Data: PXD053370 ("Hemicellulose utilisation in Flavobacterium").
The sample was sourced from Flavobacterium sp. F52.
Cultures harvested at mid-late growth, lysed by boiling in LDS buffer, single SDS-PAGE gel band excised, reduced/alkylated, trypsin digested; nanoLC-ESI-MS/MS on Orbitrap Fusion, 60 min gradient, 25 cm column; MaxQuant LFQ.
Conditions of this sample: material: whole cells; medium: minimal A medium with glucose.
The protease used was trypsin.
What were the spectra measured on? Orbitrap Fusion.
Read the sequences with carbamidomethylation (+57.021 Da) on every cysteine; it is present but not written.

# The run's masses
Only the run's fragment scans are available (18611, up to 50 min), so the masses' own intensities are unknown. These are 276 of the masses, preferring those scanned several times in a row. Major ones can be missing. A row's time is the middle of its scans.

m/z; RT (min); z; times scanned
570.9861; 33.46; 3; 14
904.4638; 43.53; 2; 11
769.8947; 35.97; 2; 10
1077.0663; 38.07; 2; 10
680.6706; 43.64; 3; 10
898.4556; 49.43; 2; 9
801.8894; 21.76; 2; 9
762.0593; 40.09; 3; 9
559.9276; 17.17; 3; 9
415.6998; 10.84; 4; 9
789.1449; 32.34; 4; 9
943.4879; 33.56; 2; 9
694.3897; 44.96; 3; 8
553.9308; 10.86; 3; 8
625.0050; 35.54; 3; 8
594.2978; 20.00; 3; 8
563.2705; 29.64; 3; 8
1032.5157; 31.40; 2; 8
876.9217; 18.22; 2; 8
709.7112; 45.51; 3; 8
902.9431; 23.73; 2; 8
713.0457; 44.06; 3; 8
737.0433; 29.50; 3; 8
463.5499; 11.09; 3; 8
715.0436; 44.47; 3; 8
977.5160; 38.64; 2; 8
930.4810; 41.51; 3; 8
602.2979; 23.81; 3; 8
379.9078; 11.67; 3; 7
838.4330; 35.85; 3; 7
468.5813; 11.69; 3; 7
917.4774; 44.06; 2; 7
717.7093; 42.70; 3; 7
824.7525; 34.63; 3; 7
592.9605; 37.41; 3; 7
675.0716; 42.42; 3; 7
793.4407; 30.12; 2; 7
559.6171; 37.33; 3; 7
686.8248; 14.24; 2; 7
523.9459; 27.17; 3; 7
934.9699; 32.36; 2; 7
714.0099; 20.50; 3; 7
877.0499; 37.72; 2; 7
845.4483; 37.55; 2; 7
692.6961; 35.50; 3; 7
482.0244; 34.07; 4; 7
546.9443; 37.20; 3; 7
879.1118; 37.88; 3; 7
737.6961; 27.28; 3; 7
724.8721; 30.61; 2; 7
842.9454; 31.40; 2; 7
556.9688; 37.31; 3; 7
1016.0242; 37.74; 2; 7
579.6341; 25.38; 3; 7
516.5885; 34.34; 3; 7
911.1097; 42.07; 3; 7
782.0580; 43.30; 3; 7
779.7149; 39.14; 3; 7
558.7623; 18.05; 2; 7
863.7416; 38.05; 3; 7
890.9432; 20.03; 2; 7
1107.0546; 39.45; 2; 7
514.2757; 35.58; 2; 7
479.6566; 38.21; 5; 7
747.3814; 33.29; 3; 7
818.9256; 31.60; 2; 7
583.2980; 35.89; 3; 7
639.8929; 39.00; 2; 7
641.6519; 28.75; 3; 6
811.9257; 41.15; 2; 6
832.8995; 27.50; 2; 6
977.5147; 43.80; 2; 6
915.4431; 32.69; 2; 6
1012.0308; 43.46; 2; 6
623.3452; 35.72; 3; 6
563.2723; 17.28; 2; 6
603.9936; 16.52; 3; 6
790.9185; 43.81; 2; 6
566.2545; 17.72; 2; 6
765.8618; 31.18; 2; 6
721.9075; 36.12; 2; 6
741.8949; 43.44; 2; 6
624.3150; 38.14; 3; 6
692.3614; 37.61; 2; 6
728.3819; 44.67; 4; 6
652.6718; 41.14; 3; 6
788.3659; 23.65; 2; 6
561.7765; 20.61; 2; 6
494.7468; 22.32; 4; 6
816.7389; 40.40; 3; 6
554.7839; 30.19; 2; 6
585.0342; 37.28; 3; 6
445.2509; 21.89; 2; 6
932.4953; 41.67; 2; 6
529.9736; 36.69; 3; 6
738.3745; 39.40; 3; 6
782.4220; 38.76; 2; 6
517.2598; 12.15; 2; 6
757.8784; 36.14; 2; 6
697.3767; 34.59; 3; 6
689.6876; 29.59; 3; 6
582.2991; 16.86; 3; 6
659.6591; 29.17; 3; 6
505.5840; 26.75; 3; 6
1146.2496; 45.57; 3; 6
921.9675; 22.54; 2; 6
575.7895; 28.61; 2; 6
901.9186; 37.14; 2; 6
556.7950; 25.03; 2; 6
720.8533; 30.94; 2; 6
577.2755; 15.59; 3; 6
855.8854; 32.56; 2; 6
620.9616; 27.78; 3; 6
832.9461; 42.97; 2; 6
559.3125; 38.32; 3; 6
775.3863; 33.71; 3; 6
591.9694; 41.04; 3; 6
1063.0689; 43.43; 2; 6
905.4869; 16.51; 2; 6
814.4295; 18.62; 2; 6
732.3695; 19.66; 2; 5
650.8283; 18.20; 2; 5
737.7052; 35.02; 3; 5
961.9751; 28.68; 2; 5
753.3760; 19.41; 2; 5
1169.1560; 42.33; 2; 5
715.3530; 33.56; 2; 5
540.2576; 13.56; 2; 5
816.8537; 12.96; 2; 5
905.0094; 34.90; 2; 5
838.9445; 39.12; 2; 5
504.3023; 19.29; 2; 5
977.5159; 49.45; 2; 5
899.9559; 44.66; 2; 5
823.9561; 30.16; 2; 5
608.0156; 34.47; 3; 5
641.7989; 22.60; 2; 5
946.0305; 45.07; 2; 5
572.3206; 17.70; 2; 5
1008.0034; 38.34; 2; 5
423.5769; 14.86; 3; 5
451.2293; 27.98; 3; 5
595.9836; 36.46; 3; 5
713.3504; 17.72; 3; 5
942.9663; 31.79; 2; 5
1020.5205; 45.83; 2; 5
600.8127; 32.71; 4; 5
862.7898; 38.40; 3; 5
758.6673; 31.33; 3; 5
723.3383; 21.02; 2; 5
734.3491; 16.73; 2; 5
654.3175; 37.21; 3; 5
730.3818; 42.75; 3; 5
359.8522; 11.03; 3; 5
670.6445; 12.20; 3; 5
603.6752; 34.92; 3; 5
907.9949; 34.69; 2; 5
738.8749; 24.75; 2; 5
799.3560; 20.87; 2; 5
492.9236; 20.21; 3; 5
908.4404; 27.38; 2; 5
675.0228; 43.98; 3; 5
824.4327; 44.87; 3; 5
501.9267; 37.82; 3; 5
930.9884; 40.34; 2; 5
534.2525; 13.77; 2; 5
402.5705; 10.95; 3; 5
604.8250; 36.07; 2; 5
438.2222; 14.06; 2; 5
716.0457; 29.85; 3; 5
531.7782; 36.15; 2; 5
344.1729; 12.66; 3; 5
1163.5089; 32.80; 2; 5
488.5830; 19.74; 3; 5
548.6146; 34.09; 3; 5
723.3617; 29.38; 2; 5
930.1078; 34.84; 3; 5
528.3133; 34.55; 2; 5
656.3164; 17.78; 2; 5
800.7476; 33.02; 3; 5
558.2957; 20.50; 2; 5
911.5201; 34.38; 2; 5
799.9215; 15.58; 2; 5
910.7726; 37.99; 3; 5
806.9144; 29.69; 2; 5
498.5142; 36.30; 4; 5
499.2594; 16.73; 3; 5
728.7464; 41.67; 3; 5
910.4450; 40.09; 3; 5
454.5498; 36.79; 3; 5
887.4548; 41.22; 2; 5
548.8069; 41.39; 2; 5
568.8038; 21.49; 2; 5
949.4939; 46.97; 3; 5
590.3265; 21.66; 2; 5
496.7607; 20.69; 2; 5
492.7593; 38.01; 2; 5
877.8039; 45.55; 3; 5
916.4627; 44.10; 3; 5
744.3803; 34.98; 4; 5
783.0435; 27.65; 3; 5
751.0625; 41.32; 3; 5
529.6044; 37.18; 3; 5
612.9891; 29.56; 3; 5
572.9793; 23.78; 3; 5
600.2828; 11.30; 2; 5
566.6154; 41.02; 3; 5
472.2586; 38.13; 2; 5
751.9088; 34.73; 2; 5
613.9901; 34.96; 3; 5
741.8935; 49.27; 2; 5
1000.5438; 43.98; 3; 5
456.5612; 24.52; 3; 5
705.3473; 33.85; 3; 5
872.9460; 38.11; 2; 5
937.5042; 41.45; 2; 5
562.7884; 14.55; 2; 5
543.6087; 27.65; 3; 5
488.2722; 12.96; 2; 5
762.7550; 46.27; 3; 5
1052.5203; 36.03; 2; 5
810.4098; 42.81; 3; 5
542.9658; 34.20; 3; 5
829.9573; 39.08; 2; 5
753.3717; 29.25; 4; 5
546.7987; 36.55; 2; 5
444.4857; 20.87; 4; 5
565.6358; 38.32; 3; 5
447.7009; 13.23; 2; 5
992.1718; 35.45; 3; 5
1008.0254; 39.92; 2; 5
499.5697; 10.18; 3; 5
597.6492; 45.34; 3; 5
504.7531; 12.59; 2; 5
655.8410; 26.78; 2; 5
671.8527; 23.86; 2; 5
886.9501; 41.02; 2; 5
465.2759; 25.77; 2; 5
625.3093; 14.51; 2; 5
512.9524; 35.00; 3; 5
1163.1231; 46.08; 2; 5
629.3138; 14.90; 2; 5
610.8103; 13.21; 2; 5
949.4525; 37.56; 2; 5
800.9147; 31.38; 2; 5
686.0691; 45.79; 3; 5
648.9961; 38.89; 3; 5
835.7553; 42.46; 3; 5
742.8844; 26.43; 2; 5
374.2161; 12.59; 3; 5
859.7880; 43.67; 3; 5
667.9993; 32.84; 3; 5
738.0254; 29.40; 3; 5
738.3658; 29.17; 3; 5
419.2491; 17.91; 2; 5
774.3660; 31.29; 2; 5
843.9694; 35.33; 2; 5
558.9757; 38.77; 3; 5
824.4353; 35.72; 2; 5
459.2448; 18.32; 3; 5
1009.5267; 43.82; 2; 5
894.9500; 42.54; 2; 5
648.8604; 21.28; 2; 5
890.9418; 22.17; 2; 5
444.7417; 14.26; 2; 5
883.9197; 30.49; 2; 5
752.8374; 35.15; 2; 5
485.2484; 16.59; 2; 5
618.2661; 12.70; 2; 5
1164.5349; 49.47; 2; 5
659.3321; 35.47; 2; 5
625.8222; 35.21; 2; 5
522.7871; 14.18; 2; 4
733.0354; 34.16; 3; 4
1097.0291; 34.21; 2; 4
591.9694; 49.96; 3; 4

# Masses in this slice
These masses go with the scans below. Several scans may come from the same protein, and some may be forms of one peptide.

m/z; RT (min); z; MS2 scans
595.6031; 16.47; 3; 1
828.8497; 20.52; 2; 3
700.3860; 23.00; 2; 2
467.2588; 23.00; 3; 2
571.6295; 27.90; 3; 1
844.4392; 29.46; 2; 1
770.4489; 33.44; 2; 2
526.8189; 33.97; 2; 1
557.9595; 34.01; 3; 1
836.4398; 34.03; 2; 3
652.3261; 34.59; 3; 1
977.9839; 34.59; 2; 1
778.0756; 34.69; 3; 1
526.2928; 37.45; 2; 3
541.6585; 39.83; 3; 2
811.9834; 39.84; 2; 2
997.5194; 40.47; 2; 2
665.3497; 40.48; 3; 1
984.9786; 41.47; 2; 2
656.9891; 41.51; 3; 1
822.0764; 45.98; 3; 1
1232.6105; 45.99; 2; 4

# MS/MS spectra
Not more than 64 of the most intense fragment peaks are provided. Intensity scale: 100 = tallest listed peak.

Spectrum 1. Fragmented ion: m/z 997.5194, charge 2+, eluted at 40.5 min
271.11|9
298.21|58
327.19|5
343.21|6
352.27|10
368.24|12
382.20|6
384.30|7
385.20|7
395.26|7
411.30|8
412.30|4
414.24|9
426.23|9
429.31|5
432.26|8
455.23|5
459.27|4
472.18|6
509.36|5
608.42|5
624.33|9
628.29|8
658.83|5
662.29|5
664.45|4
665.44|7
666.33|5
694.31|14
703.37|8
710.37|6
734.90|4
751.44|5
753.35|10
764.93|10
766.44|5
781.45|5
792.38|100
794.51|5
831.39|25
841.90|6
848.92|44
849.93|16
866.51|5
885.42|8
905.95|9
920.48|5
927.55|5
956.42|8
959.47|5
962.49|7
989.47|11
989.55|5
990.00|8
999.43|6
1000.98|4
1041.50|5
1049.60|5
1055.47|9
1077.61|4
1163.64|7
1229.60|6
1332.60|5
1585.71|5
Possible sequences:
#1 ALILPVGGAFHSPMMEPAR | very likely
Protein: Malonyl CoA-acyl carrier protein transacylase (SAMN02927916_0158, A0ABY0M543, Flavobacterium anhuiense)
Fragment annotation:
298.21: b(3)
343.21: y(3)
411.30: b(4)
455.23: y(4)-NH3
628.29: y(11)-H2O^2
664.45: b(7)
694.31: y(13)^2
792.38: y(15)^2
831.39: y(7)
848.92: y(16)^2
1055.47: y(9)
1163.64: b(12)

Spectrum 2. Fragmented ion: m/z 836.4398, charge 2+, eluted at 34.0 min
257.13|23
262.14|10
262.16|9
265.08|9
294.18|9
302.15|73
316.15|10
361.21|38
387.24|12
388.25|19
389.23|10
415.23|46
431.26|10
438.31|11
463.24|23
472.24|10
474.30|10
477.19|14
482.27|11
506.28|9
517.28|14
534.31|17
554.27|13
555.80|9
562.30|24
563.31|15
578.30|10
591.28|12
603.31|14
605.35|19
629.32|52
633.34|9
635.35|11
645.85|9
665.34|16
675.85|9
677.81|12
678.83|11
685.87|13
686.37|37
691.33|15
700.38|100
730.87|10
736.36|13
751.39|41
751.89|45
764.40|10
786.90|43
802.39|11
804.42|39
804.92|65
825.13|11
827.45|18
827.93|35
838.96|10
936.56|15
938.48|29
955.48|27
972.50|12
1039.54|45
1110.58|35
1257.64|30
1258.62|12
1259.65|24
Possible sequences:
#1 VAMLFATTHPEIVDK | near certain
Protein: Pimeloyl-ACP methyl ester carboxylesterase (SAMN02927916_0193, A0ABY0M5M9, Flavobacterium anhuiense)
Fragment annotation:
262.14: y(2)
302.15: b(3)
361.21: y(3)
387.24: a(4)
415.23: b(4)
463.24: internal AMLF
474.30: y(4)
534.31: a(5)
555.80: y(10)^2
562.30: b(5)
605.35: a(6)
629.32: y(11)^2
633.34: b(6)
685.87: y(12)^2
700.38: y(6)
751.39: y(13)^2
751.89: y(13)^2 iso1
786.90: y(14)^2
827.45: prec-H2O^2
827.93: prec-NH3^2
938.48: y(8)
972.50: b(9)
1039.54: y(9)
1110.58: y(10)
1257.64: y(11)

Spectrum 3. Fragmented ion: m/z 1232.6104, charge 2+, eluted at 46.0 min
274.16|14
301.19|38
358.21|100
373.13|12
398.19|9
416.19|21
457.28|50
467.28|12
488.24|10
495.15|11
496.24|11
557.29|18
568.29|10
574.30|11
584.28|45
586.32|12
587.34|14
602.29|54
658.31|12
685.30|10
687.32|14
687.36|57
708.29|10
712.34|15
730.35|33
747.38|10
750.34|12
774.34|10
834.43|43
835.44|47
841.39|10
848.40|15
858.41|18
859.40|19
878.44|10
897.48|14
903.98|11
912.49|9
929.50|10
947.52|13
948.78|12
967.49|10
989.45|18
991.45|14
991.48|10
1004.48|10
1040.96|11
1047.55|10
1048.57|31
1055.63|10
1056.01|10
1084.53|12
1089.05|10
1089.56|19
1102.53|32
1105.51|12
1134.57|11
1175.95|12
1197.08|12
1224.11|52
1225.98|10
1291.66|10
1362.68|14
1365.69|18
Possible sequences:
#1 WTQSVQQMIADGATLFTEVGPGK | near certain
Protein: Malonyl CoA-acyl carrier protein transacylase (SAMN02927916_0158, A0ABY0M543, Flavobacterium anhuiense)
Fragment annotation:
301.19: y(3)
358.21: y(4)
398.19: b(3)-H2O
416.19: b(3)
457.28: y(5)
574.30: a(5)
584.28: b(5)-H2O
586.32: y(6)
602.29: b(5)
687.36: y(7)
712.34: b(6)-H2O
730.35: b(6)
834.43: y(8)
841.39: b(7)-NH3
858.41: b(7)
929.50: y(9)-H2O
947.52: y(9)
989.45: b(8)
1048.57: y(10)
1084.53: b(9)-H2O
1089.05: y(21)^2
1102.53: b(9)
1224.11: prec-NH3^2
1291.66: y(13)
1362.68: y(14)

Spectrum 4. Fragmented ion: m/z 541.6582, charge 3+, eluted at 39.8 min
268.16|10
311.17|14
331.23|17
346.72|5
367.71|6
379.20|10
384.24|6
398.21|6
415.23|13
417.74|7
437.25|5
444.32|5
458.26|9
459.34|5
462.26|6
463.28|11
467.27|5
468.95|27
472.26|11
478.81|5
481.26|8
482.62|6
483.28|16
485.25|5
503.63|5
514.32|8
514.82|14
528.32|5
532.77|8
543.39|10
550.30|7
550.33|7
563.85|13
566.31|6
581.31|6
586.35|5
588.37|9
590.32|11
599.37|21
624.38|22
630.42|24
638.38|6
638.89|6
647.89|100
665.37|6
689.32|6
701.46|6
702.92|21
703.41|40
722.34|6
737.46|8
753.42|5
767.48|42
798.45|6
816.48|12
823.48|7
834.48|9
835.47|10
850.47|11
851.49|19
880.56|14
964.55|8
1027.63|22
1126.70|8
Possible sequences:
#1 VTQPAVFLHSVILAK | near certain
Protein: Malonyl CoA-acyl carrier protein transacylase (SAMN02927916_0158, A0ABY0M543, Flavobacterium anhuiense)
Fragment annotation:
268.16: internal PAV
311.17: b(3)-H2O
331.23: y(3)
384.24: y(7)^2
398.21: internal FLH
415.23: internal PAVF
437.25: internal LHSV
444.32: y(4)
485.25: internal FLHS
514.32: y(9)^2
528.32: internal PAVFL
543.39: y(5)
563.85: y(10)^2
581.31: b(11)-H2O^2
590.32: b(11)^2
599.37: y(11)^2
630.42: y(6)
638.89: y(12)-H2O^2
647.89: y(12)^2
665.37: internal PAVFLH
702.92: y(13)-H2O^2
703.41: b(13)^2
767.48: y(7)
880.56: y(8)
1027.63: y(9)
1126.70: y(10)

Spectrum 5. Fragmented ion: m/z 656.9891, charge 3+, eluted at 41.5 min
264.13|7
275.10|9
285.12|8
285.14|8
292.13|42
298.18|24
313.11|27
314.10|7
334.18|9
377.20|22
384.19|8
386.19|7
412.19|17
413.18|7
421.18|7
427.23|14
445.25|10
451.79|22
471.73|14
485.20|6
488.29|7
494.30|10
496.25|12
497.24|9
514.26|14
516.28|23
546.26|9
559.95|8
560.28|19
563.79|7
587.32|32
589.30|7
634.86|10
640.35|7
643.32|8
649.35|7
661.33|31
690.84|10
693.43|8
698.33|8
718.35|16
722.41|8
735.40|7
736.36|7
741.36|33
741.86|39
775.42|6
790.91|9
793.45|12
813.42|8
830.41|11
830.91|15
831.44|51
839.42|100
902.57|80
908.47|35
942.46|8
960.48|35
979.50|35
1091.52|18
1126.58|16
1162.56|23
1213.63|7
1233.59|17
Possible sequences:
#1 YQPVTFAAMEGIFHTEK | near certain
Protein: Cytochrome bd-I ubiquinol oxidase subunit 1 apoprotein (SAMN02927916_2901, A0ABY0LUT6, Flavobacterium anhuiense)
Fragment annotation:
264.13: a(2)
275.10: b(2)-NH3
292.13: b(2)
377.20: y(3)
445.25: internal PVTF
471.73: y(8)-H2O^2
496.25: y(4)-H2O
514.26: y(4)
546.26: y(9)^2
559.95: y(15)^3
587.32: internal PVTFAA
589.30: b(5)
643.32: y(5)-H2O
661.33: y(5)
690.84: y(12)^2
718.35: b(6)-H2O
736.36: b(6)
741.36: y(13)^2
741.86: y(13)^2 iso1
813.42: y(7)-H2O
830.41: y(15)-H2O^2
830.91: y(15)-NH3^2
831.44: y(7)
839.42: y(15)^2
942.46: y(8)-H2O
960.48: y(8)
1091.52: y(9)
1162.56: y(10)
1233.59: y(11)
Probable co-eluting peptide: VSFADADISLFK, charge 2, m/z 656.84; its peaks: y(4) 494.30, y(6) 722.41, y(7) 793.45, y(8) 908.47, y(9) 979.50, y(10) 1126.58

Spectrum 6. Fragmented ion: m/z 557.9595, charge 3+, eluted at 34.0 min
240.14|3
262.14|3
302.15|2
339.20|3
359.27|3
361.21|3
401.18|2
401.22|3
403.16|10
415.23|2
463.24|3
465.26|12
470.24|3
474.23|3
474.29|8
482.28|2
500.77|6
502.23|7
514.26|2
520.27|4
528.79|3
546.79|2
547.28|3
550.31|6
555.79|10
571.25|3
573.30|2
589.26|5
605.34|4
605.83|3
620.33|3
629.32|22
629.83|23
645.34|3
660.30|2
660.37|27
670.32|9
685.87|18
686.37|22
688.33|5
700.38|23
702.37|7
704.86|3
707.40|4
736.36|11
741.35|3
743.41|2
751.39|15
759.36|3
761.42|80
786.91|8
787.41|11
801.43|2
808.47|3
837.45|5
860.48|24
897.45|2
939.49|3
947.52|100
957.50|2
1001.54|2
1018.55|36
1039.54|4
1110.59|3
Same neutral mass as scan 2, at another charge and at about the same time. Recurring here: scan 2's y(6), y(9), y(10), y(10)^2, y(11)^2, y(12)^2, y(13)^2 and y(14)^2.
Possible sequences:
#1 VAMLFATTHPEIVDK | near certain
Protein: Pimeloyl-ACP methyl ester carboxylesterase (SAMN02927916_0193, A0ABY0M5M9, Flavobacterium anhuiense)
Fragment annotation:
262.14: y(2)
302.15: b(3)
361.21: y(3)
415.23: b(4)
463.24: internal AMLF
474.29: y(4)
520.27: y(9)^2
546.79: y(10)-H2O^2
547.28: y(10)-NH3^2
555.79: y(10)^2
620.33: y(11)-H2O^2
629.32: y(11)^2
629.83: y(11)^2 iso1
685.87: y(12)^2
686.37: y(12)^2 iso1
700.38: y(6)
751.39: y(13)^2
786.91: y(14)^2
787.41: y(14)^2 iso1
837.45: y(7)
1039.54: y(9)
1110.59: y(10)

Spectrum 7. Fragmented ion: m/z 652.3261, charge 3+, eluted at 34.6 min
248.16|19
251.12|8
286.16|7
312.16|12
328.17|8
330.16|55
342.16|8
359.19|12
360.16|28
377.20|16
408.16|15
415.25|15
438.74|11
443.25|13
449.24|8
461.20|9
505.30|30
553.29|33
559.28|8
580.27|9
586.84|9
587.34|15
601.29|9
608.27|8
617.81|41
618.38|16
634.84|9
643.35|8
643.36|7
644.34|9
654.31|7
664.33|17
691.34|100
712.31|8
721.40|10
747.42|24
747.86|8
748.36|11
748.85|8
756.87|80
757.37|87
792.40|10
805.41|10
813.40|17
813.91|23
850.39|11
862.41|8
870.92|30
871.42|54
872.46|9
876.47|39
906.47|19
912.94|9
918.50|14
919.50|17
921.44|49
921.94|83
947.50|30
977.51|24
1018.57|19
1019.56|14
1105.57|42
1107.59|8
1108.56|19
Possible sequences:
#1 ITDIMFEGTAEELKETK | near certain
Protein: Malonyl CoA-acyl carrier protein transacylase (SAMN02927916_0158, A0ABY0M543, Flavobacterium anhuiense)
Fragment annotation:
248.16: y(2)
330.16: b(3)
359.19: y(3)-H2O
360.16: internal DIM
377.20: y(3)
415.25: a(4)
438.74: y(7)^2
443.25: b(4)
505.30: y(4)
553.29: y(10)^2
617.81: y(11)^2
618.38: y(5)
691.34: y(12)^2
747.42: y(6)
747.86: y(13)-H2O^2
748.36: y(13)-NH3^2
756.87: y(13)^2
757.37: y(13)^2 iso1
813.40: y(14)^2
813.91: y(14)^2 iso1
850.39: b(7)
862.41: y(15)-NH3^2
870.92: y(15)^2
871.42: y(15)^2 iso1
876.47: y(7)
912.94: y(16)-NH3^2
921.44: y(16)^2
921.94: y(16)^2 iso1
947.50: y(8)
1105.57: y(10)

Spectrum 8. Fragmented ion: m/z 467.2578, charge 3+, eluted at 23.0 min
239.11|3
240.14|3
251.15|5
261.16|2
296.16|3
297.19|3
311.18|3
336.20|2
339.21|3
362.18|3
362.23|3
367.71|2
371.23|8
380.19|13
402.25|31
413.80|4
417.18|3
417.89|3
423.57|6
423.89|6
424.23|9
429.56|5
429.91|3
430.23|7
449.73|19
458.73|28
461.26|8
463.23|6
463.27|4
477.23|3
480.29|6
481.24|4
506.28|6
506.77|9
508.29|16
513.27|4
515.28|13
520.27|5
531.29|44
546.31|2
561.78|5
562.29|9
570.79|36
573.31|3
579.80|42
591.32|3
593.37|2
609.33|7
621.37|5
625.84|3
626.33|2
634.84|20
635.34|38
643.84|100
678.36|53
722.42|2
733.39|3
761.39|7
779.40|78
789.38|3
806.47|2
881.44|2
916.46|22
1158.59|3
Possible sequences:
#1 IKELHTFEGLGR | near certain
Protein: Large ribosomal subunit assembly factor BipA (bipA, A0A444W4A9, Flavobacterium anhuiense)
Fragment annotation:
239.11: internal HT
251.15: internal LH
362.18: internal ELH-H2O
371.23: b(3)
380.19: internal ELH
402.25: y(4)
429.56: y(11)^3
449.73: y(8)-H2O^2
458.73: y(8)^2
461.26: prec-H2O^3
481.24: internal ELHT
506.28: y(9)-H2O^2
508.29: internal KELH
513.27: y(5)-H2O
515.28: y(9)^2
531.29: y(5)
570.79: y(10)-H2O^2
579.80: y(10)^2
593.37: a(5)
621.37: b(5)
634.84: y(11)-H2O^2
643.84: y(11)^2
678.36: y(6)
722.42: b(6)
761.39: y(7)-H2O
779.40: y(7)
916.46: y(8)
1158.59: y(10)

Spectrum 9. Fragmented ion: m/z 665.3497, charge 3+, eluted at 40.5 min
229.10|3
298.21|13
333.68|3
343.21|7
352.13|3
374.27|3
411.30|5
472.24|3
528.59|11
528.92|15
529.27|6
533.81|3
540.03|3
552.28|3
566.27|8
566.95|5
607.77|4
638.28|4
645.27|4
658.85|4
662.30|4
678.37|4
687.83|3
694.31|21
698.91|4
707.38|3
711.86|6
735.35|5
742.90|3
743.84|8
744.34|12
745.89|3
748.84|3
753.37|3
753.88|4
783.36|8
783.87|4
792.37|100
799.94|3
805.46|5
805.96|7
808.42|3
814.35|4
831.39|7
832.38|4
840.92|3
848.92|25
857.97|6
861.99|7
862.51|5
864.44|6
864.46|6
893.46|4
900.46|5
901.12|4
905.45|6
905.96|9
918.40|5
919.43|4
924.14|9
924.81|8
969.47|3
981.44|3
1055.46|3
The same neutral mass as scan 1, in a different charge state and at about the same time. Recurring here: that scan's b(3), b(4), y(3), y(7), y(9), y(13)^2, y(15)^2 and y(16)^2.
Possible sequences:
#1 ALILPVGGAFHSPMMEPAR | near certain
Protein: Malonyl CoA-acyl carrier protein transacylase (SAMN02927916_0158, A0ABY0M543, Flavobacterium anhuiense)
Fragment annotation:
298.21: b(3)
343.21: y(3)
411.30: b(4)
694.31: y(13)^2
743.84: y(14)^2
744.34: y(14)^2 iso1
783.36: y(15)-H2O^2
783.87: y(15)-NH3^2
792.37: y(15)^2
814.35: y(7)-NH3
831.39: y(7)
848.92: y(16)^2
905.45: y(17)^2
905.96: y(17)^2 iso1
918.40: y(8)
1055.46: y(9)

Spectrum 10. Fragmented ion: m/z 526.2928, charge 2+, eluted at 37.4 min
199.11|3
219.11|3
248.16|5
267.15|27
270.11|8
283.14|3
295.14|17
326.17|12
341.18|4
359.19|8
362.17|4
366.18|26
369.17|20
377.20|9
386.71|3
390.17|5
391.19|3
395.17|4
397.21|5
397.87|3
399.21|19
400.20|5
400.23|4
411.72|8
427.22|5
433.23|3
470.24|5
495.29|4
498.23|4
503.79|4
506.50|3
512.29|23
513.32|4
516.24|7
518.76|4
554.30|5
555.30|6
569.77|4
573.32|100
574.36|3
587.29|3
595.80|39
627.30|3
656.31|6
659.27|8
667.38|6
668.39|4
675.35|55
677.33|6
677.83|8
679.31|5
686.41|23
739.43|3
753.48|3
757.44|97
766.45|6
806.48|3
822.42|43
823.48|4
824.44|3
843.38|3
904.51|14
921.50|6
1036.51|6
Possible sequences:
#1 FFALPVETK | near certain
Fragment annotation:
219.11: internal FA
248.16: y(2)
267.15: a(2)
295.14: b(2)
326.17: internal PVE
359.19: y(3)-H2O
366.18: b(3)
377.20: y(3)
573.32: y(5)
668.39: y(6)-H2O
686.41: y(6)
739.43: y(7)-H2O
757.44: y(7)
904.51: y(8)

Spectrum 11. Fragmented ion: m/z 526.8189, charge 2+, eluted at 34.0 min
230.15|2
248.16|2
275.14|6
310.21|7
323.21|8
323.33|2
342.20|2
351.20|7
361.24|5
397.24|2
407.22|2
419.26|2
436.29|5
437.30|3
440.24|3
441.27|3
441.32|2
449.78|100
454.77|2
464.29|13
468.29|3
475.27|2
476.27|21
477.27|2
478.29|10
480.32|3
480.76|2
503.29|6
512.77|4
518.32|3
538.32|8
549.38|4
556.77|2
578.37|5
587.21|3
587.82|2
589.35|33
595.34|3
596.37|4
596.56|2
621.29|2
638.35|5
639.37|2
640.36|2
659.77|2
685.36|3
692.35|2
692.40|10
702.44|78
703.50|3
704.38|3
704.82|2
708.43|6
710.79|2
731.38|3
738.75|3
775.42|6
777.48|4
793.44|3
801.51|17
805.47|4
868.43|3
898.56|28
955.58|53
Possible sequences: unidentified

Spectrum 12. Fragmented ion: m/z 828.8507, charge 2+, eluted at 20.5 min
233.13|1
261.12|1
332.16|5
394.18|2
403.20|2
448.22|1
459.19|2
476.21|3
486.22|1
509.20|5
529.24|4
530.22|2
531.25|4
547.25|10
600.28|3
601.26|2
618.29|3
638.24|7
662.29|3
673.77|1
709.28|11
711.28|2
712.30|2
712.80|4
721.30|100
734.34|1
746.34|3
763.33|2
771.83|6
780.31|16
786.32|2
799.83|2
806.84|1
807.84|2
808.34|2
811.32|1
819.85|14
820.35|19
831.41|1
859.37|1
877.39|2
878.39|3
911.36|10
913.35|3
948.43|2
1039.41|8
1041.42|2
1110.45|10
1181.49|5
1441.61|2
Possible sequences:
#1 NTPYAAQMAAEDCSK | near certain
Protein: Small ribosomal subunit protein uS11 (rpsK, A0AA94JR53, Flavobacterium columnare)
Fragment annotation:
233.13: internal PY-CO
261.12: internal PY
332.16: internal PYA
394.18: y(3)
403.20: internal PYAA
448.22: a(4)
459.19: b(4)-NH3
476.21: b(4)
509.20: y(4)
529.24: b(5)-H2O
530.22: b(5)-NH3
531.25: internal PYAAQ
547.25: b(5)
600.28: b(6)-H2O
601.26: b(6)-NH3
618.29: b(6)
638.24: y(5)
662.29: internal PYAAQM
709.28: y(6)
712.30: y(13)-H2O^2
712.80: y(13)-NH3^2
721.30: y(13)^2
746.34: b(7)
771.83: y(14)^2
780.31: y(7)
819.85: prec-H2O^2
820.35: prec-NH3^2
859.37: b(8)-H2O
877.39: b(8)
911.36: y(8)
948.43: b(9)
1039.41: y(9)
1110.45: y(10)
1181.49: y(11)
1441.61: y(13)

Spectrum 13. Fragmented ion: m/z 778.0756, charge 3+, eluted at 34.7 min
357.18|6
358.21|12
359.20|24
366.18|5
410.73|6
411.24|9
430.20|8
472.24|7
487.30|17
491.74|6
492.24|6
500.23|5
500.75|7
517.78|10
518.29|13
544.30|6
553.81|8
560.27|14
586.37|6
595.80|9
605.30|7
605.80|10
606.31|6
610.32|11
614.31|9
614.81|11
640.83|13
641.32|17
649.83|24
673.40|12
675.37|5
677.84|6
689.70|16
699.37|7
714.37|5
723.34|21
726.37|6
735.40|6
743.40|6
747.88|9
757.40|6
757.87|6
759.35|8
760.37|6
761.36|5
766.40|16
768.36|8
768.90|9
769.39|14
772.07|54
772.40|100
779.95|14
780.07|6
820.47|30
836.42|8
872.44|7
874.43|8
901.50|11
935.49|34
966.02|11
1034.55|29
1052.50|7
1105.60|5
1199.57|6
Possible sequences:
#1 QHHQDILAGLNAVDFSVKPSR | near certain
Protein: Pimeloyl-ACP methyl ester carboxylesterase (SAMN02927916_0193, A0ABY0M5M9, Flavobacterium anhuiense)
Fragment annotation:
357.18: internal QDI
359.20: y(3)
410.73: y(7)^2
472.24: b(8)^2
487.30: y(4)
491.74: b(9)-H2O^2
492.24: b(9)-NH3^2
500.75: b(9)^2
517.78: y(9)^2
518.29: y(9)^2 iso1
544.30: y(10)-H2O^2
586.37: y(5)
605.30: b(11)-H2O^2
605.80: b(11)-NH3^2
610.32: y(11)^2
614.31: b(11)^2
614.81: b(11)^2 iso1
640.83: b(12)-H2O^2
641.32: b(12)-NH3^2
649.83: b(12)^2
673.40: y(6)
689.70: y(19)^3
699.37: b(13)^2
747.88: b(14)-H2O^2
759.35: b(6)
772.07: prec-H2O^3
772.40: prec-NH3^3
820.47: y(7)
872.44: b(7)
901.50: y(17)^2
935.49: y(8)
1034.55: y(9)
1105.60: y(10)

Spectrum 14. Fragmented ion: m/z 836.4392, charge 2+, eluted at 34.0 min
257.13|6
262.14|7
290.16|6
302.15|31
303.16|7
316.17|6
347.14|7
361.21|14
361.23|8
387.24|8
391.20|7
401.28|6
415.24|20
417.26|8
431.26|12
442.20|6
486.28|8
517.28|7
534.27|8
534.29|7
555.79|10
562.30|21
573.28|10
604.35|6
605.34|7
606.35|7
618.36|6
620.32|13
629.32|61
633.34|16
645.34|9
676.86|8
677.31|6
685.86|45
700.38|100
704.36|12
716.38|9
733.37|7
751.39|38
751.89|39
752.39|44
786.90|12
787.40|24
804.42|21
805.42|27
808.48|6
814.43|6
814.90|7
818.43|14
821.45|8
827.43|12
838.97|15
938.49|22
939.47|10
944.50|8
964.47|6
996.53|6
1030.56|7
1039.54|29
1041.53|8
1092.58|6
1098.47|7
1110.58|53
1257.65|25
Same precursor as scan 2 and at about the same time. Recurring here: that scan's y(9), y(10), y(10)^2, y(11), y(11)^2, y(12)^2, y(13)^2 and y(14)^2.
Possible sequences:
#1 VAMLFATTHPEIVDK | near certain
Protein: Pimeloyl-ACP methyl ester carboxylesterase (SAMN02927916_0193, A0ABY0M5M9, Flavobacterium anhuiense)
Fragment annotation:
262.14: y(2)
302.15: b(3)
361.21: y(3)
387.24: a(4)
415.24: b(4)
555.79: y(10)^2
562.30: b(5)
605.34: a(6)
620.32: y(11)-H2O^2
629.32: y(11)^2
633.34: b(6)
676.86: y(12)-H2O^2
685.86: y(12)^2
700.38: y(6)
716.38: b(7)-H2O
751.39: y(13)^2
751.89: y(13)^2 iso1
752.39: y(13)^2 iso2
786.90: y(14)^2
827.43: prec-H2O^2
938.49: y(8)
1039.54: y(9)
1092.58: y(10)-H2O
1110.58: y(10)
1257.65: y(11)

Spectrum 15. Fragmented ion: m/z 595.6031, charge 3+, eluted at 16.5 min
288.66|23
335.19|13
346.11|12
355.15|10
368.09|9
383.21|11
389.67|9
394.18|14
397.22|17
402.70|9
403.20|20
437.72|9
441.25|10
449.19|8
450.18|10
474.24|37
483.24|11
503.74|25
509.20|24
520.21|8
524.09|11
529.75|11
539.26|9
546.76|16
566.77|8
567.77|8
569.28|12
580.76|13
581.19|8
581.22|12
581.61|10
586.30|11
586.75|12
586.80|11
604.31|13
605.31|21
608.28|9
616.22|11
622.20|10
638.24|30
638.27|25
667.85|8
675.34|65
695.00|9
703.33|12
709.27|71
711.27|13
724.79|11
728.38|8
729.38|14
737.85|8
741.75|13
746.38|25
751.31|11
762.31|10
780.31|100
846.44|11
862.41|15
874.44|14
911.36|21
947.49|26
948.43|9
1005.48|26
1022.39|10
Relative to scan 12, the neutral mass is about 128.10 Da heavier. Recurring here: scan 12's y(3), y(4), y(5), y(6), y(7) and y(8). Shifted by that mass: that scan's b(4) to 604.31 (b(5) here), b(5) to 675.34 (b(6) here), b(6) to 746.38 (b(7) here), b(7) to 874.44 (b(8) here), b(8) to 1005.48 (b(9) here).
Possible sequences:
#1 KNTPYAAQMAAEDCSK | near certain
Protein: Small ribosomal subunit protein uS11 (rpsK, A0AA94JR53, Flavobacterium columnare)
Fragment annotation:
355.15: y(6)^2
394.18: y(3)
403.20: internal PYAA
437.72: b(8)^2
441.25: b(4)
509.20: y(4)
520.21: y(9)^2
529.75: b(10)-H2O^2
586.30: b(5)-H2O
604.31: b(5)
638.24: y(5)
675.34: b(6)
709.27: y(6)
728.38: b(7)-H2O
746.38: b(7)
762.31: y(7)-H2O
780.31: y(7)
846.44: a(8)
874.44: b(8)
911.36: y(8)
1005.48: b(9)
1022.39: y(9)-NH3

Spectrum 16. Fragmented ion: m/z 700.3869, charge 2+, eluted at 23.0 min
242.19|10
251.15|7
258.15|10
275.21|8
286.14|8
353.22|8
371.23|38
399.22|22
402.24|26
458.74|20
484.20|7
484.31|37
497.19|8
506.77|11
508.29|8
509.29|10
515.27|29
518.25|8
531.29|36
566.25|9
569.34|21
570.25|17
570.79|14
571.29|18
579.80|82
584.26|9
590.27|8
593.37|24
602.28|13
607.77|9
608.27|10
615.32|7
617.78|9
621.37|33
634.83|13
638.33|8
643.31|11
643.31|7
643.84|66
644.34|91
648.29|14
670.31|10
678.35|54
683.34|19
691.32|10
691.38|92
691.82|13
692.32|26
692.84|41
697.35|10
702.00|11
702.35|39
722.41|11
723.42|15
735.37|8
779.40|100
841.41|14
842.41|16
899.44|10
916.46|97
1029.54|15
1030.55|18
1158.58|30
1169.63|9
Same neutral mass as scan 8, at another charge and at about the same time. Recurring here: that scan's y(6), y(7), y(8), y(8)^2, y(9)^2, y(10), y(10)^2 and y(11)^2.
Possible sequences:
#1 IKELHTFEGLGR | near certain
Protein: Large ribosomal subunit assembly factor BipA (bipA, A0A444W4A9, Flavobacterium anhuiense)
Fragment annotation:
251.15: internal LH
371.23: b(3)
402.24: y(4)
458.74: y(8)^2
484.31: b(4)
508.29: internal KELH
515.27: y(9)^2
531.29: y(5)
570.79: y(10)-H2O^2
571.29: y(10)-NH3^2
579.80: y(10)^2
593.37: a(5)
621.37: b(5)
634.83: y(11)-H2O^2
643.84: y(11)^2
644.34: y(11)^2 iso1
678.35: y(6)
691.38: prec-H2O^2
722.41: b(6)
779.40: y(7)
916.46: y(8)
1029.54: y(9)
1030.55: y(9) iso1
1158.58: y(10)

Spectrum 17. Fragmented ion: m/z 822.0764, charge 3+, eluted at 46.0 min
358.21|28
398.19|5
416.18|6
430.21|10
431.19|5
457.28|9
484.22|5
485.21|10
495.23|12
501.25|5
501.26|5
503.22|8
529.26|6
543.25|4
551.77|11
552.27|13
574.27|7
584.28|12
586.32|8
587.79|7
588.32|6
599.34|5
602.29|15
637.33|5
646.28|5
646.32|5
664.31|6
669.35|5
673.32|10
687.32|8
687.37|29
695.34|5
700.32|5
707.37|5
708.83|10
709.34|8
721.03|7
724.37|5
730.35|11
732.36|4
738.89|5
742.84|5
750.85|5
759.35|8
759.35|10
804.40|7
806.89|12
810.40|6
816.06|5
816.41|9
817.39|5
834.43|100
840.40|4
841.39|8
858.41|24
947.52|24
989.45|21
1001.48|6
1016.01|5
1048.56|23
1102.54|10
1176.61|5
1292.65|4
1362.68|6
Same neutral mass as scan 3, at another charge and at about the same time. The peaks in common include scan 3's y(4), y(5), y(6), y(7), y(8), y(9), y(10) and y(14).
Possible sequences:
#1 WTQSVQQMIADGATLFTEVGPGK | near certain
Protein: Malonyl CoA-acyl carrier protein transacylase (SAMN02927916_0158, A0ABY0M543, Flavobacterium anhuiense)
Fragment annotation:
358.21: y(4)
398.19: b(3)-H2O
431.19: internal MIAD
457.28: y(5)
485.21: b(4)-H2O
503.22: b(4)
584.28: b(5)-H2O
586.32: y(6)
602.29: b(5)
637.33: y(13)-H2O^2
646.32: y(13)^2
669.35: y(7)-H2O
687.37: y(7)
730.35: b(6)
816.06: prec-H2O^3
816.41: prec-NH3^3
817.39: y(8)-NH3
834.43: y(8)
840.40: b(7)-H2O
841.39: b(7)-NH3
858.41: b(7)
947.52: y(9)
989.45: b(8)
1016.01: y(20)-H2O^2
1048.56: y(10)
1102.54: b(9)
1176.61: y(12)
1362.68: y(14)

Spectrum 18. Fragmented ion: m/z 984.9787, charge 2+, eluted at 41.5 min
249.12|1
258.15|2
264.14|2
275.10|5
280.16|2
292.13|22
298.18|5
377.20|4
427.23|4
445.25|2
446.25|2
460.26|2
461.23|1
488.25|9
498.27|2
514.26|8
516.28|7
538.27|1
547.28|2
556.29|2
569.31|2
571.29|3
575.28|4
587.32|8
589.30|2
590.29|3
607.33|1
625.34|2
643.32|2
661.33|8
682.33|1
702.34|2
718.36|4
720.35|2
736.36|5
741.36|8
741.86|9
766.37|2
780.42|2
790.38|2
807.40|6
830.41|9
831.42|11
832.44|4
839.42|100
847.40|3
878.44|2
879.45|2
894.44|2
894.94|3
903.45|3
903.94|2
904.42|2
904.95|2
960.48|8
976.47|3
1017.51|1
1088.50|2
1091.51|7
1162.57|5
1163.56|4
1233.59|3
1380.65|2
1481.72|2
Same neutral mass as scan 5, in a different charge state and at about the same time. Shared peaks include that scan's y(4), y(5), y(8), y(9), y(10), y(11), y(13)^2 and y(15)^2.
Possible sequences:
#1 YQPVTFAAMEGIFHTEK | near certain
Protein: Cytochrome bd-I ubiquinol oxidase subunit 1 apoprotein (SAMN02927916_2901, A0ABY0LUT6, Flavobacterium anhuiense)
Fragment annotation:
249.12: internal TF
258.15: y(2)-H2O
264.14: a(2)
275.10: b(2)-NH3
292.13: b(2)
377.20: y(3)
460.26: a(4)
488.25: b(4)
514.26: y(4)
516.28: internal PVTFA
571.29: b(5)-H2O
587.32: internal PVTFAA
589.30: b(5)
643.32: y(5)-H2O
661.33: y(5)
682.33: y(12)-NH3^2
718.36: b(6)-H2O
736.36: b(6)
741.36: y(13)^2
741.86: y(13)^2 iso1
790.38: b(7)-NH3
807.40: b(7)
830.41: y(15)-H2O^2
839.42: y(15)^2
847.40: b(15)^2
878.44: b(8)
894.44: y(16)-H2O^2
894.94: y(16)-NH3^2
903.45: y(16)^2
960.48: y(8)
976.47: prec-NH3^2
1091.51: y(9)
1162.57: y(10)
1233.59: y(11)
1380.65: y(12)
1481.72: y(13)

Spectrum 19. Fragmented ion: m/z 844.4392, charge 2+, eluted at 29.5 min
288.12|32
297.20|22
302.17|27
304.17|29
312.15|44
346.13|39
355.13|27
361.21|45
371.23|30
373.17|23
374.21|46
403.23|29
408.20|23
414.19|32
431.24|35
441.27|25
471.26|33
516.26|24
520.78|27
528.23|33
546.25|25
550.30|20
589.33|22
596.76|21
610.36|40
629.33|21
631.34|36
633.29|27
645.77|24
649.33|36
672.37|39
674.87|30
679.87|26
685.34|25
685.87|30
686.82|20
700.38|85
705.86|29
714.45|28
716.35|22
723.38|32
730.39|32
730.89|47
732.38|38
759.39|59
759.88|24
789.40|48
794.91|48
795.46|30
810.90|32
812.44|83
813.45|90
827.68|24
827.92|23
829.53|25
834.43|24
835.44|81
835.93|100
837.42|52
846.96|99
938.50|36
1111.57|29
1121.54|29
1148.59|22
Compared with scan 2, this peptide measures about 16.00 Da heavier. Shared peaks include that scan's y(3), y(6), y(8), y(11)^2 and y(12)^2. Moved by the same mass, divided by the ion's charge: scan 2's b(4) to 431.24, b(6) to 649.33, y(13)^2 to 759.39, y(14)^2 to 794.91.
Possible sequences:
#1 VAM[Oxidation]LFATTHPEIVDK | near certain
Protein: Pimeloyl-ACP methyl ester carboxylesterase (SAMN02927916_0193, A0ABY0M5M9, Flavobacterium anhuiense)
Fragment annotation:
361.21: y(3)
408.20: internal M[Oxidation]LF
431.24: b(4)
629.33: y(11)^2
631.34: b(6)-H2O
649.33: b(6)
685.87: y(12)^2
700.38: y(6)
732.38: b(7)-H2O
759.39: y(13)^2
794.91: y(14)^2
835.44: prec-H2O^2
835.93: prec-NH3^2
938.50: y(8)

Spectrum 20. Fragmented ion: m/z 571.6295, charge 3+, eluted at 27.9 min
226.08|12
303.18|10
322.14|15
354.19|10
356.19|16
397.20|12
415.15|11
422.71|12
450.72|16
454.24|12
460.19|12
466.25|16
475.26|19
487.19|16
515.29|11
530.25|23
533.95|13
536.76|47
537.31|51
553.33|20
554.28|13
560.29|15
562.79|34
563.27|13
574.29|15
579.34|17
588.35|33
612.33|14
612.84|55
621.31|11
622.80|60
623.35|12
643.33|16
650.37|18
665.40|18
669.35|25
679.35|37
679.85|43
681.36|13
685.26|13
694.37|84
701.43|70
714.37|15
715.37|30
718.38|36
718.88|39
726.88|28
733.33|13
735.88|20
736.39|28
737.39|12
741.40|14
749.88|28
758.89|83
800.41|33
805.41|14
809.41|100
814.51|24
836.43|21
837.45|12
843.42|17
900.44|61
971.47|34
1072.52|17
Possible sequences:
#1 NQLLTATAGEAIM[Oxidation]AHR | near certain
Protein: Large ribosomal subunit assembly factor BipA (bipA, A0A444W4A9, Flavobacterium anhuiense)
Fragment annotation:
226.08: b(2)-NH3
356.19: b(3)
450.72: y(8)^2
530.25: y(4)
536.76: y(10)^2
563.27: y(11)-H2O^2
579.34: y(5)-CH4SO
622.80: y(12)^2
623.35: b(6)-H2O
643.33: y(5)
650.37: y(6)-CH4SO
679.35: y(13)^2
679.85: y(13)^2 iso1
714.37: y(6)
726.88: y(14)-H2O^2
735.88: y(14)^2
736.39: y(14)^2 iso1
836.43: y(8)-CH4SO
843.42: y(7)
900.44: y(8)
971.47: y(9)
1072.52: y(10)

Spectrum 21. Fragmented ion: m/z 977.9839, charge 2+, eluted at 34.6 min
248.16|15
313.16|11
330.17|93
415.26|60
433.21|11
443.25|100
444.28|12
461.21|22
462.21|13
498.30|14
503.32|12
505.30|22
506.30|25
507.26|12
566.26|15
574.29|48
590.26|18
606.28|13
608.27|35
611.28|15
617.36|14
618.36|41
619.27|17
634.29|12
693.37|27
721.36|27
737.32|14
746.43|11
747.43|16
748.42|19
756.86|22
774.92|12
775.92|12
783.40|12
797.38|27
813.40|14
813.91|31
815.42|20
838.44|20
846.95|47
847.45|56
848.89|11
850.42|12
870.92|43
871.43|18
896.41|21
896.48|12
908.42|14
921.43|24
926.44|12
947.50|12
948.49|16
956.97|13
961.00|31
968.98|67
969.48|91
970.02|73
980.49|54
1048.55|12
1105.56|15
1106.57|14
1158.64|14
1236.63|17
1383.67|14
Same neutral mass as scan 7, in a different charge state and at about the same time. The peaks in common include scan 7's y(4), y(6), y(8), y(10), y(13)^2, y(14)^2, y(15)^2 and y(16)^2.
Possible sequences:
#1 ITDIMFEGTAEELKETK | near certain
Protein: Malonyl CoA-acyl carrier protein transacylase (SAMN02927916_0158, A0ABY0M543, Flavobacterium anhuiense)
Fragment annotation:
248.16: y(2)
330.17: b(3)
415.26: a(4)
443.25: b(4)
505.30: y(4)
574.29: b(5)
721.36: b(6)
747.43: y(6)
756.86: y(13)^2
813.40: y(14)^2
850.42: b(7)
870.92: y(15)^2
896.41: b(16)-NH3^2
921.43: y(16)^2
947.50: y(8)
968.98: prec-H2O^2
969.48: prec-NH3^2
1048.55: y(9)
1105.56: y(10)

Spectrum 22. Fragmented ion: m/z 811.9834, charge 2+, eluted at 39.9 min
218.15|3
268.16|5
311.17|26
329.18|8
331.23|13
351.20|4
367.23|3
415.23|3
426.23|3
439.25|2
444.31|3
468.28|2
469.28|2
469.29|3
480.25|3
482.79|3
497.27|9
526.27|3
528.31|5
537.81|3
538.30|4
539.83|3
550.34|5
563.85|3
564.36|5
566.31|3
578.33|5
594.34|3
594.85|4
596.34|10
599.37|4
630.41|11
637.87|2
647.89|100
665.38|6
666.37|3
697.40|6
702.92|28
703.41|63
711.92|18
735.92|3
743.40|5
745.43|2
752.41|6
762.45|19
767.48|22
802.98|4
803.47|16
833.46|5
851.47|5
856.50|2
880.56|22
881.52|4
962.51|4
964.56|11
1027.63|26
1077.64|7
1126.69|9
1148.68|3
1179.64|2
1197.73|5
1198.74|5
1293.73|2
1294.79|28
Same neutral mass as scan 4, in a different charge state and at about the same time. The peaks in common include that scan's y(6), y(7), y(8), y(9), y(10), y(10)^2, y(11)^2 and y(12)^2.
Possible sequences:
#1 VTQPAVFLHSVILAK | near certain
Protein: Malonyl CoA-acyl carrier protein transacylase (SAMN02927916_0158, A0ABY0M543, Flavobacterium anhuiense)
Fragment annotation:
218.15: y(2)
268.16: internal PAV
311.17: b(3)-H2O
329.18: b(3)
331.23: y(3)
415.23: internal PAVF
426.23: b(4)
444.31: y(4)
469.28: a(5)
497.27: b(5)
528.31: internal PAVFL
563.85: y(10)^2
578.33: b(6)-H2O
596.34: b(6)
599.37: y(11)^2
630.41: y(6)
637.87: b(12)-H2O^2
647.89: y(12)^2
665.38: internal PAVFLH
702.92: y(13)-H2O^2
703.41: b(13)^2
711.92: y(13)^2
743.40: b(7)
762.45: y(14)^2
767.48: y(7)
802.98: prec-H2O^2
803.47: prec-NH3^2
856.50: b(8)
880.56: y(8)
1027.63: y(9)
1126.69: y(10)
1179.64: b(11)
1197.73: y(11)
1198.74: y(11) iso1
1294.79: y(12)

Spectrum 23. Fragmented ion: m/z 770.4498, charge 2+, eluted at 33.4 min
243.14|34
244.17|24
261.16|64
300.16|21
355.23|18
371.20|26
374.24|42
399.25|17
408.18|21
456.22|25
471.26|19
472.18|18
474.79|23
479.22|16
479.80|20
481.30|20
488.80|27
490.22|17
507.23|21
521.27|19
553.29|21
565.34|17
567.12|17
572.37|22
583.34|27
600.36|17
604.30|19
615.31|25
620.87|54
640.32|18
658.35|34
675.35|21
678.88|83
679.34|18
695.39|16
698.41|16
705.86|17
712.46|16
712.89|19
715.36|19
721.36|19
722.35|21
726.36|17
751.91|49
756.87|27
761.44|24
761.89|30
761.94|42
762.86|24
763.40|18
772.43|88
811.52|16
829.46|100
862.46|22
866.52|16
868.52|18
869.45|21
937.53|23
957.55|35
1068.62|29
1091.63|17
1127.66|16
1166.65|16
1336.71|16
Possible sequences:
#1 AIDLGLKPCVVINK | near certain
Protein: Large ribosomal subunit assembly factor BipA (bipA, A0A444W4A9, Flavobacterium anhuiense)
Fragment annotation:
243.14: y(2)-H2O
261.16: y(2)
300.16: b(3)
374.24: y(3)
456.22: internal PCVV
565.34: b(6)-H2O
572.37: y(5)
583.34: b(6)
620.87: y(11)^2
761.44: prec-H2O^2
761.94: prec-NH3^2
829.46: y(7)
957.55: y(8)
1127.66: y(10)
1166.65: b(11)

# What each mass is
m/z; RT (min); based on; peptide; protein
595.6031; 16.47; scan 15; KNTPYAAQMAAEDCSK; rpsK
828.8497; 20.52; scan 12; NTPYAAQMAAEDCSK; rpsK
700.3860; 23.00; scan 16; IKELHTFEGLGR; bipA
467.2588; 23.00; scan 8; IKELHTFEGLGR; bipA
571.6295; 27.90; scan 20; NQLLTATAGEAIM[Oxidation]AHR; bipA
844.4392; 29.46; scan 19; VAM[Oxidation]LFATTHPEIVDK; Pimeloyl-ACP methyl ester carboxylesterase (A0ABY0M5M9)
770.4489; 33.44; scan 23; AIDLGLKPCVVINK; bipA
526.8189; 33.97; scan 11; unlabelled; -
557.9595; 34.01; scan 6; VAMLFATTHPEIVDK; Pimeloyl-ACP methyl ester carboxylesterase (A0ABY0M5M9)
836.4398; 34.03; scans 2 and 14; VAMLFATTHPEIVDK; Pimeloyl-ACP methyl ester carboxylesterase (A0ABY0M5M9)
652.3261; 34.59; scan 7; ITDIMFEGTAEELKETK; Malonyl CoA-acyl carrier protein transacylase (A0ABY0M543)
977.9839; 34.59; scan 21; ITDIMFEGTAEELKETK; Malonyl CoA-acyl carrier protein transacylase (A0ABY0M543)
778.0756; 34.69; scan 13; QHHQDILAGLNAVDFSVKPSR; Pimeloyl-ACP methyl ester carboxylesterase (A0ABY0M5M9)
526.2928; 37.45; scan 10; FFALPVETK; -
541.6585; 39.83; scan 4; VTQPAVFLHSVILAK; Malonyl CoA-acyl carrier protein transacylase (A0ABY0M543)
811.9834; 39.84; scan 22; VTQPAVFLHSVILAK; Malonyl CoA-acyl carrier protein transacylase (A0ABY0M543)
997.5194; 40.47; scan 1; ALILPVGGAFHSPMMEPAR; Malonyl CoA-acyl carrier protein transacylase (A0ABY0M543)
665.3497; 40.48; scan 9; ALILPVGGAFHSPMMEPAR; Malonyl CoA-acyl carrier protein transacylase (A0ABY0M543)
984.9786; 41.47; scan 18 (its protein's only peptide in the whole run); YQPVTFAAMEGIFHTEK; Cytochrome bd-I ubiquinol oxidase subunit 1 apoprotein (A0ABY0LUT6) (rests on one peptide)
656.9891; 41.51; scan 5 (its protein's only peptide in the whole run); YQPVTFAAMEGIFHTEK; Cytochrome bd-I ubiquinol oxidase subunit 1 apoprotein (A0ABY0LUT6) (rests on one peptide)
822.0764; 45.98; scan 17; WTQSVQQMIADGATLFTEVGPGK; Malonyl CoA-acyl carrier protein transacylase (A0ABY0M543)
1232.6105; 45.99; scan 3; WTQSVQQMIADGATLFTEVGPGK; Malonyl CoA-acyl carrier protein transacylase (A0ABY0M543)

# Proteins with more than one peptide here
- Scans 1, 3, 4, 7, 9, 17, 21 and 22: 4 peptides of Malonyl CoA-acyl carrier protein transacylase (SAMN02927916_0158, A0ABY0M543, Flavobacterium anhuiense). These scans cover residues 42-73, 184-202 and 250-272 of its 290 residues.
- Scans 2, 6, 13, 14 and 19: 2 peptides of Pimeloyl-ACP methyl ester carboxylesterase (SAMN02927916_0193, A0ABY0M5M9, Flavobacterium anhuiense). These scans cover residues 89-103 and 116-136 of its 254 residues.
- Scans 8, 16, 20 and 23: 3 peptides of Large ribosomal subunit assembly factor BipA (bipA, A0A444W4A9, Flavobacterium anhuiense). These scans cover residues 115-128, 249-260 and 450-465 of its 598 residues.
- Scans 12 and 15: 2 peptides of Small ribosomal subunit protein uS11 (rpsK, A0AA94JR53, Flavobacterium columnare). These scans cover residues 55-70 of its 127 residues.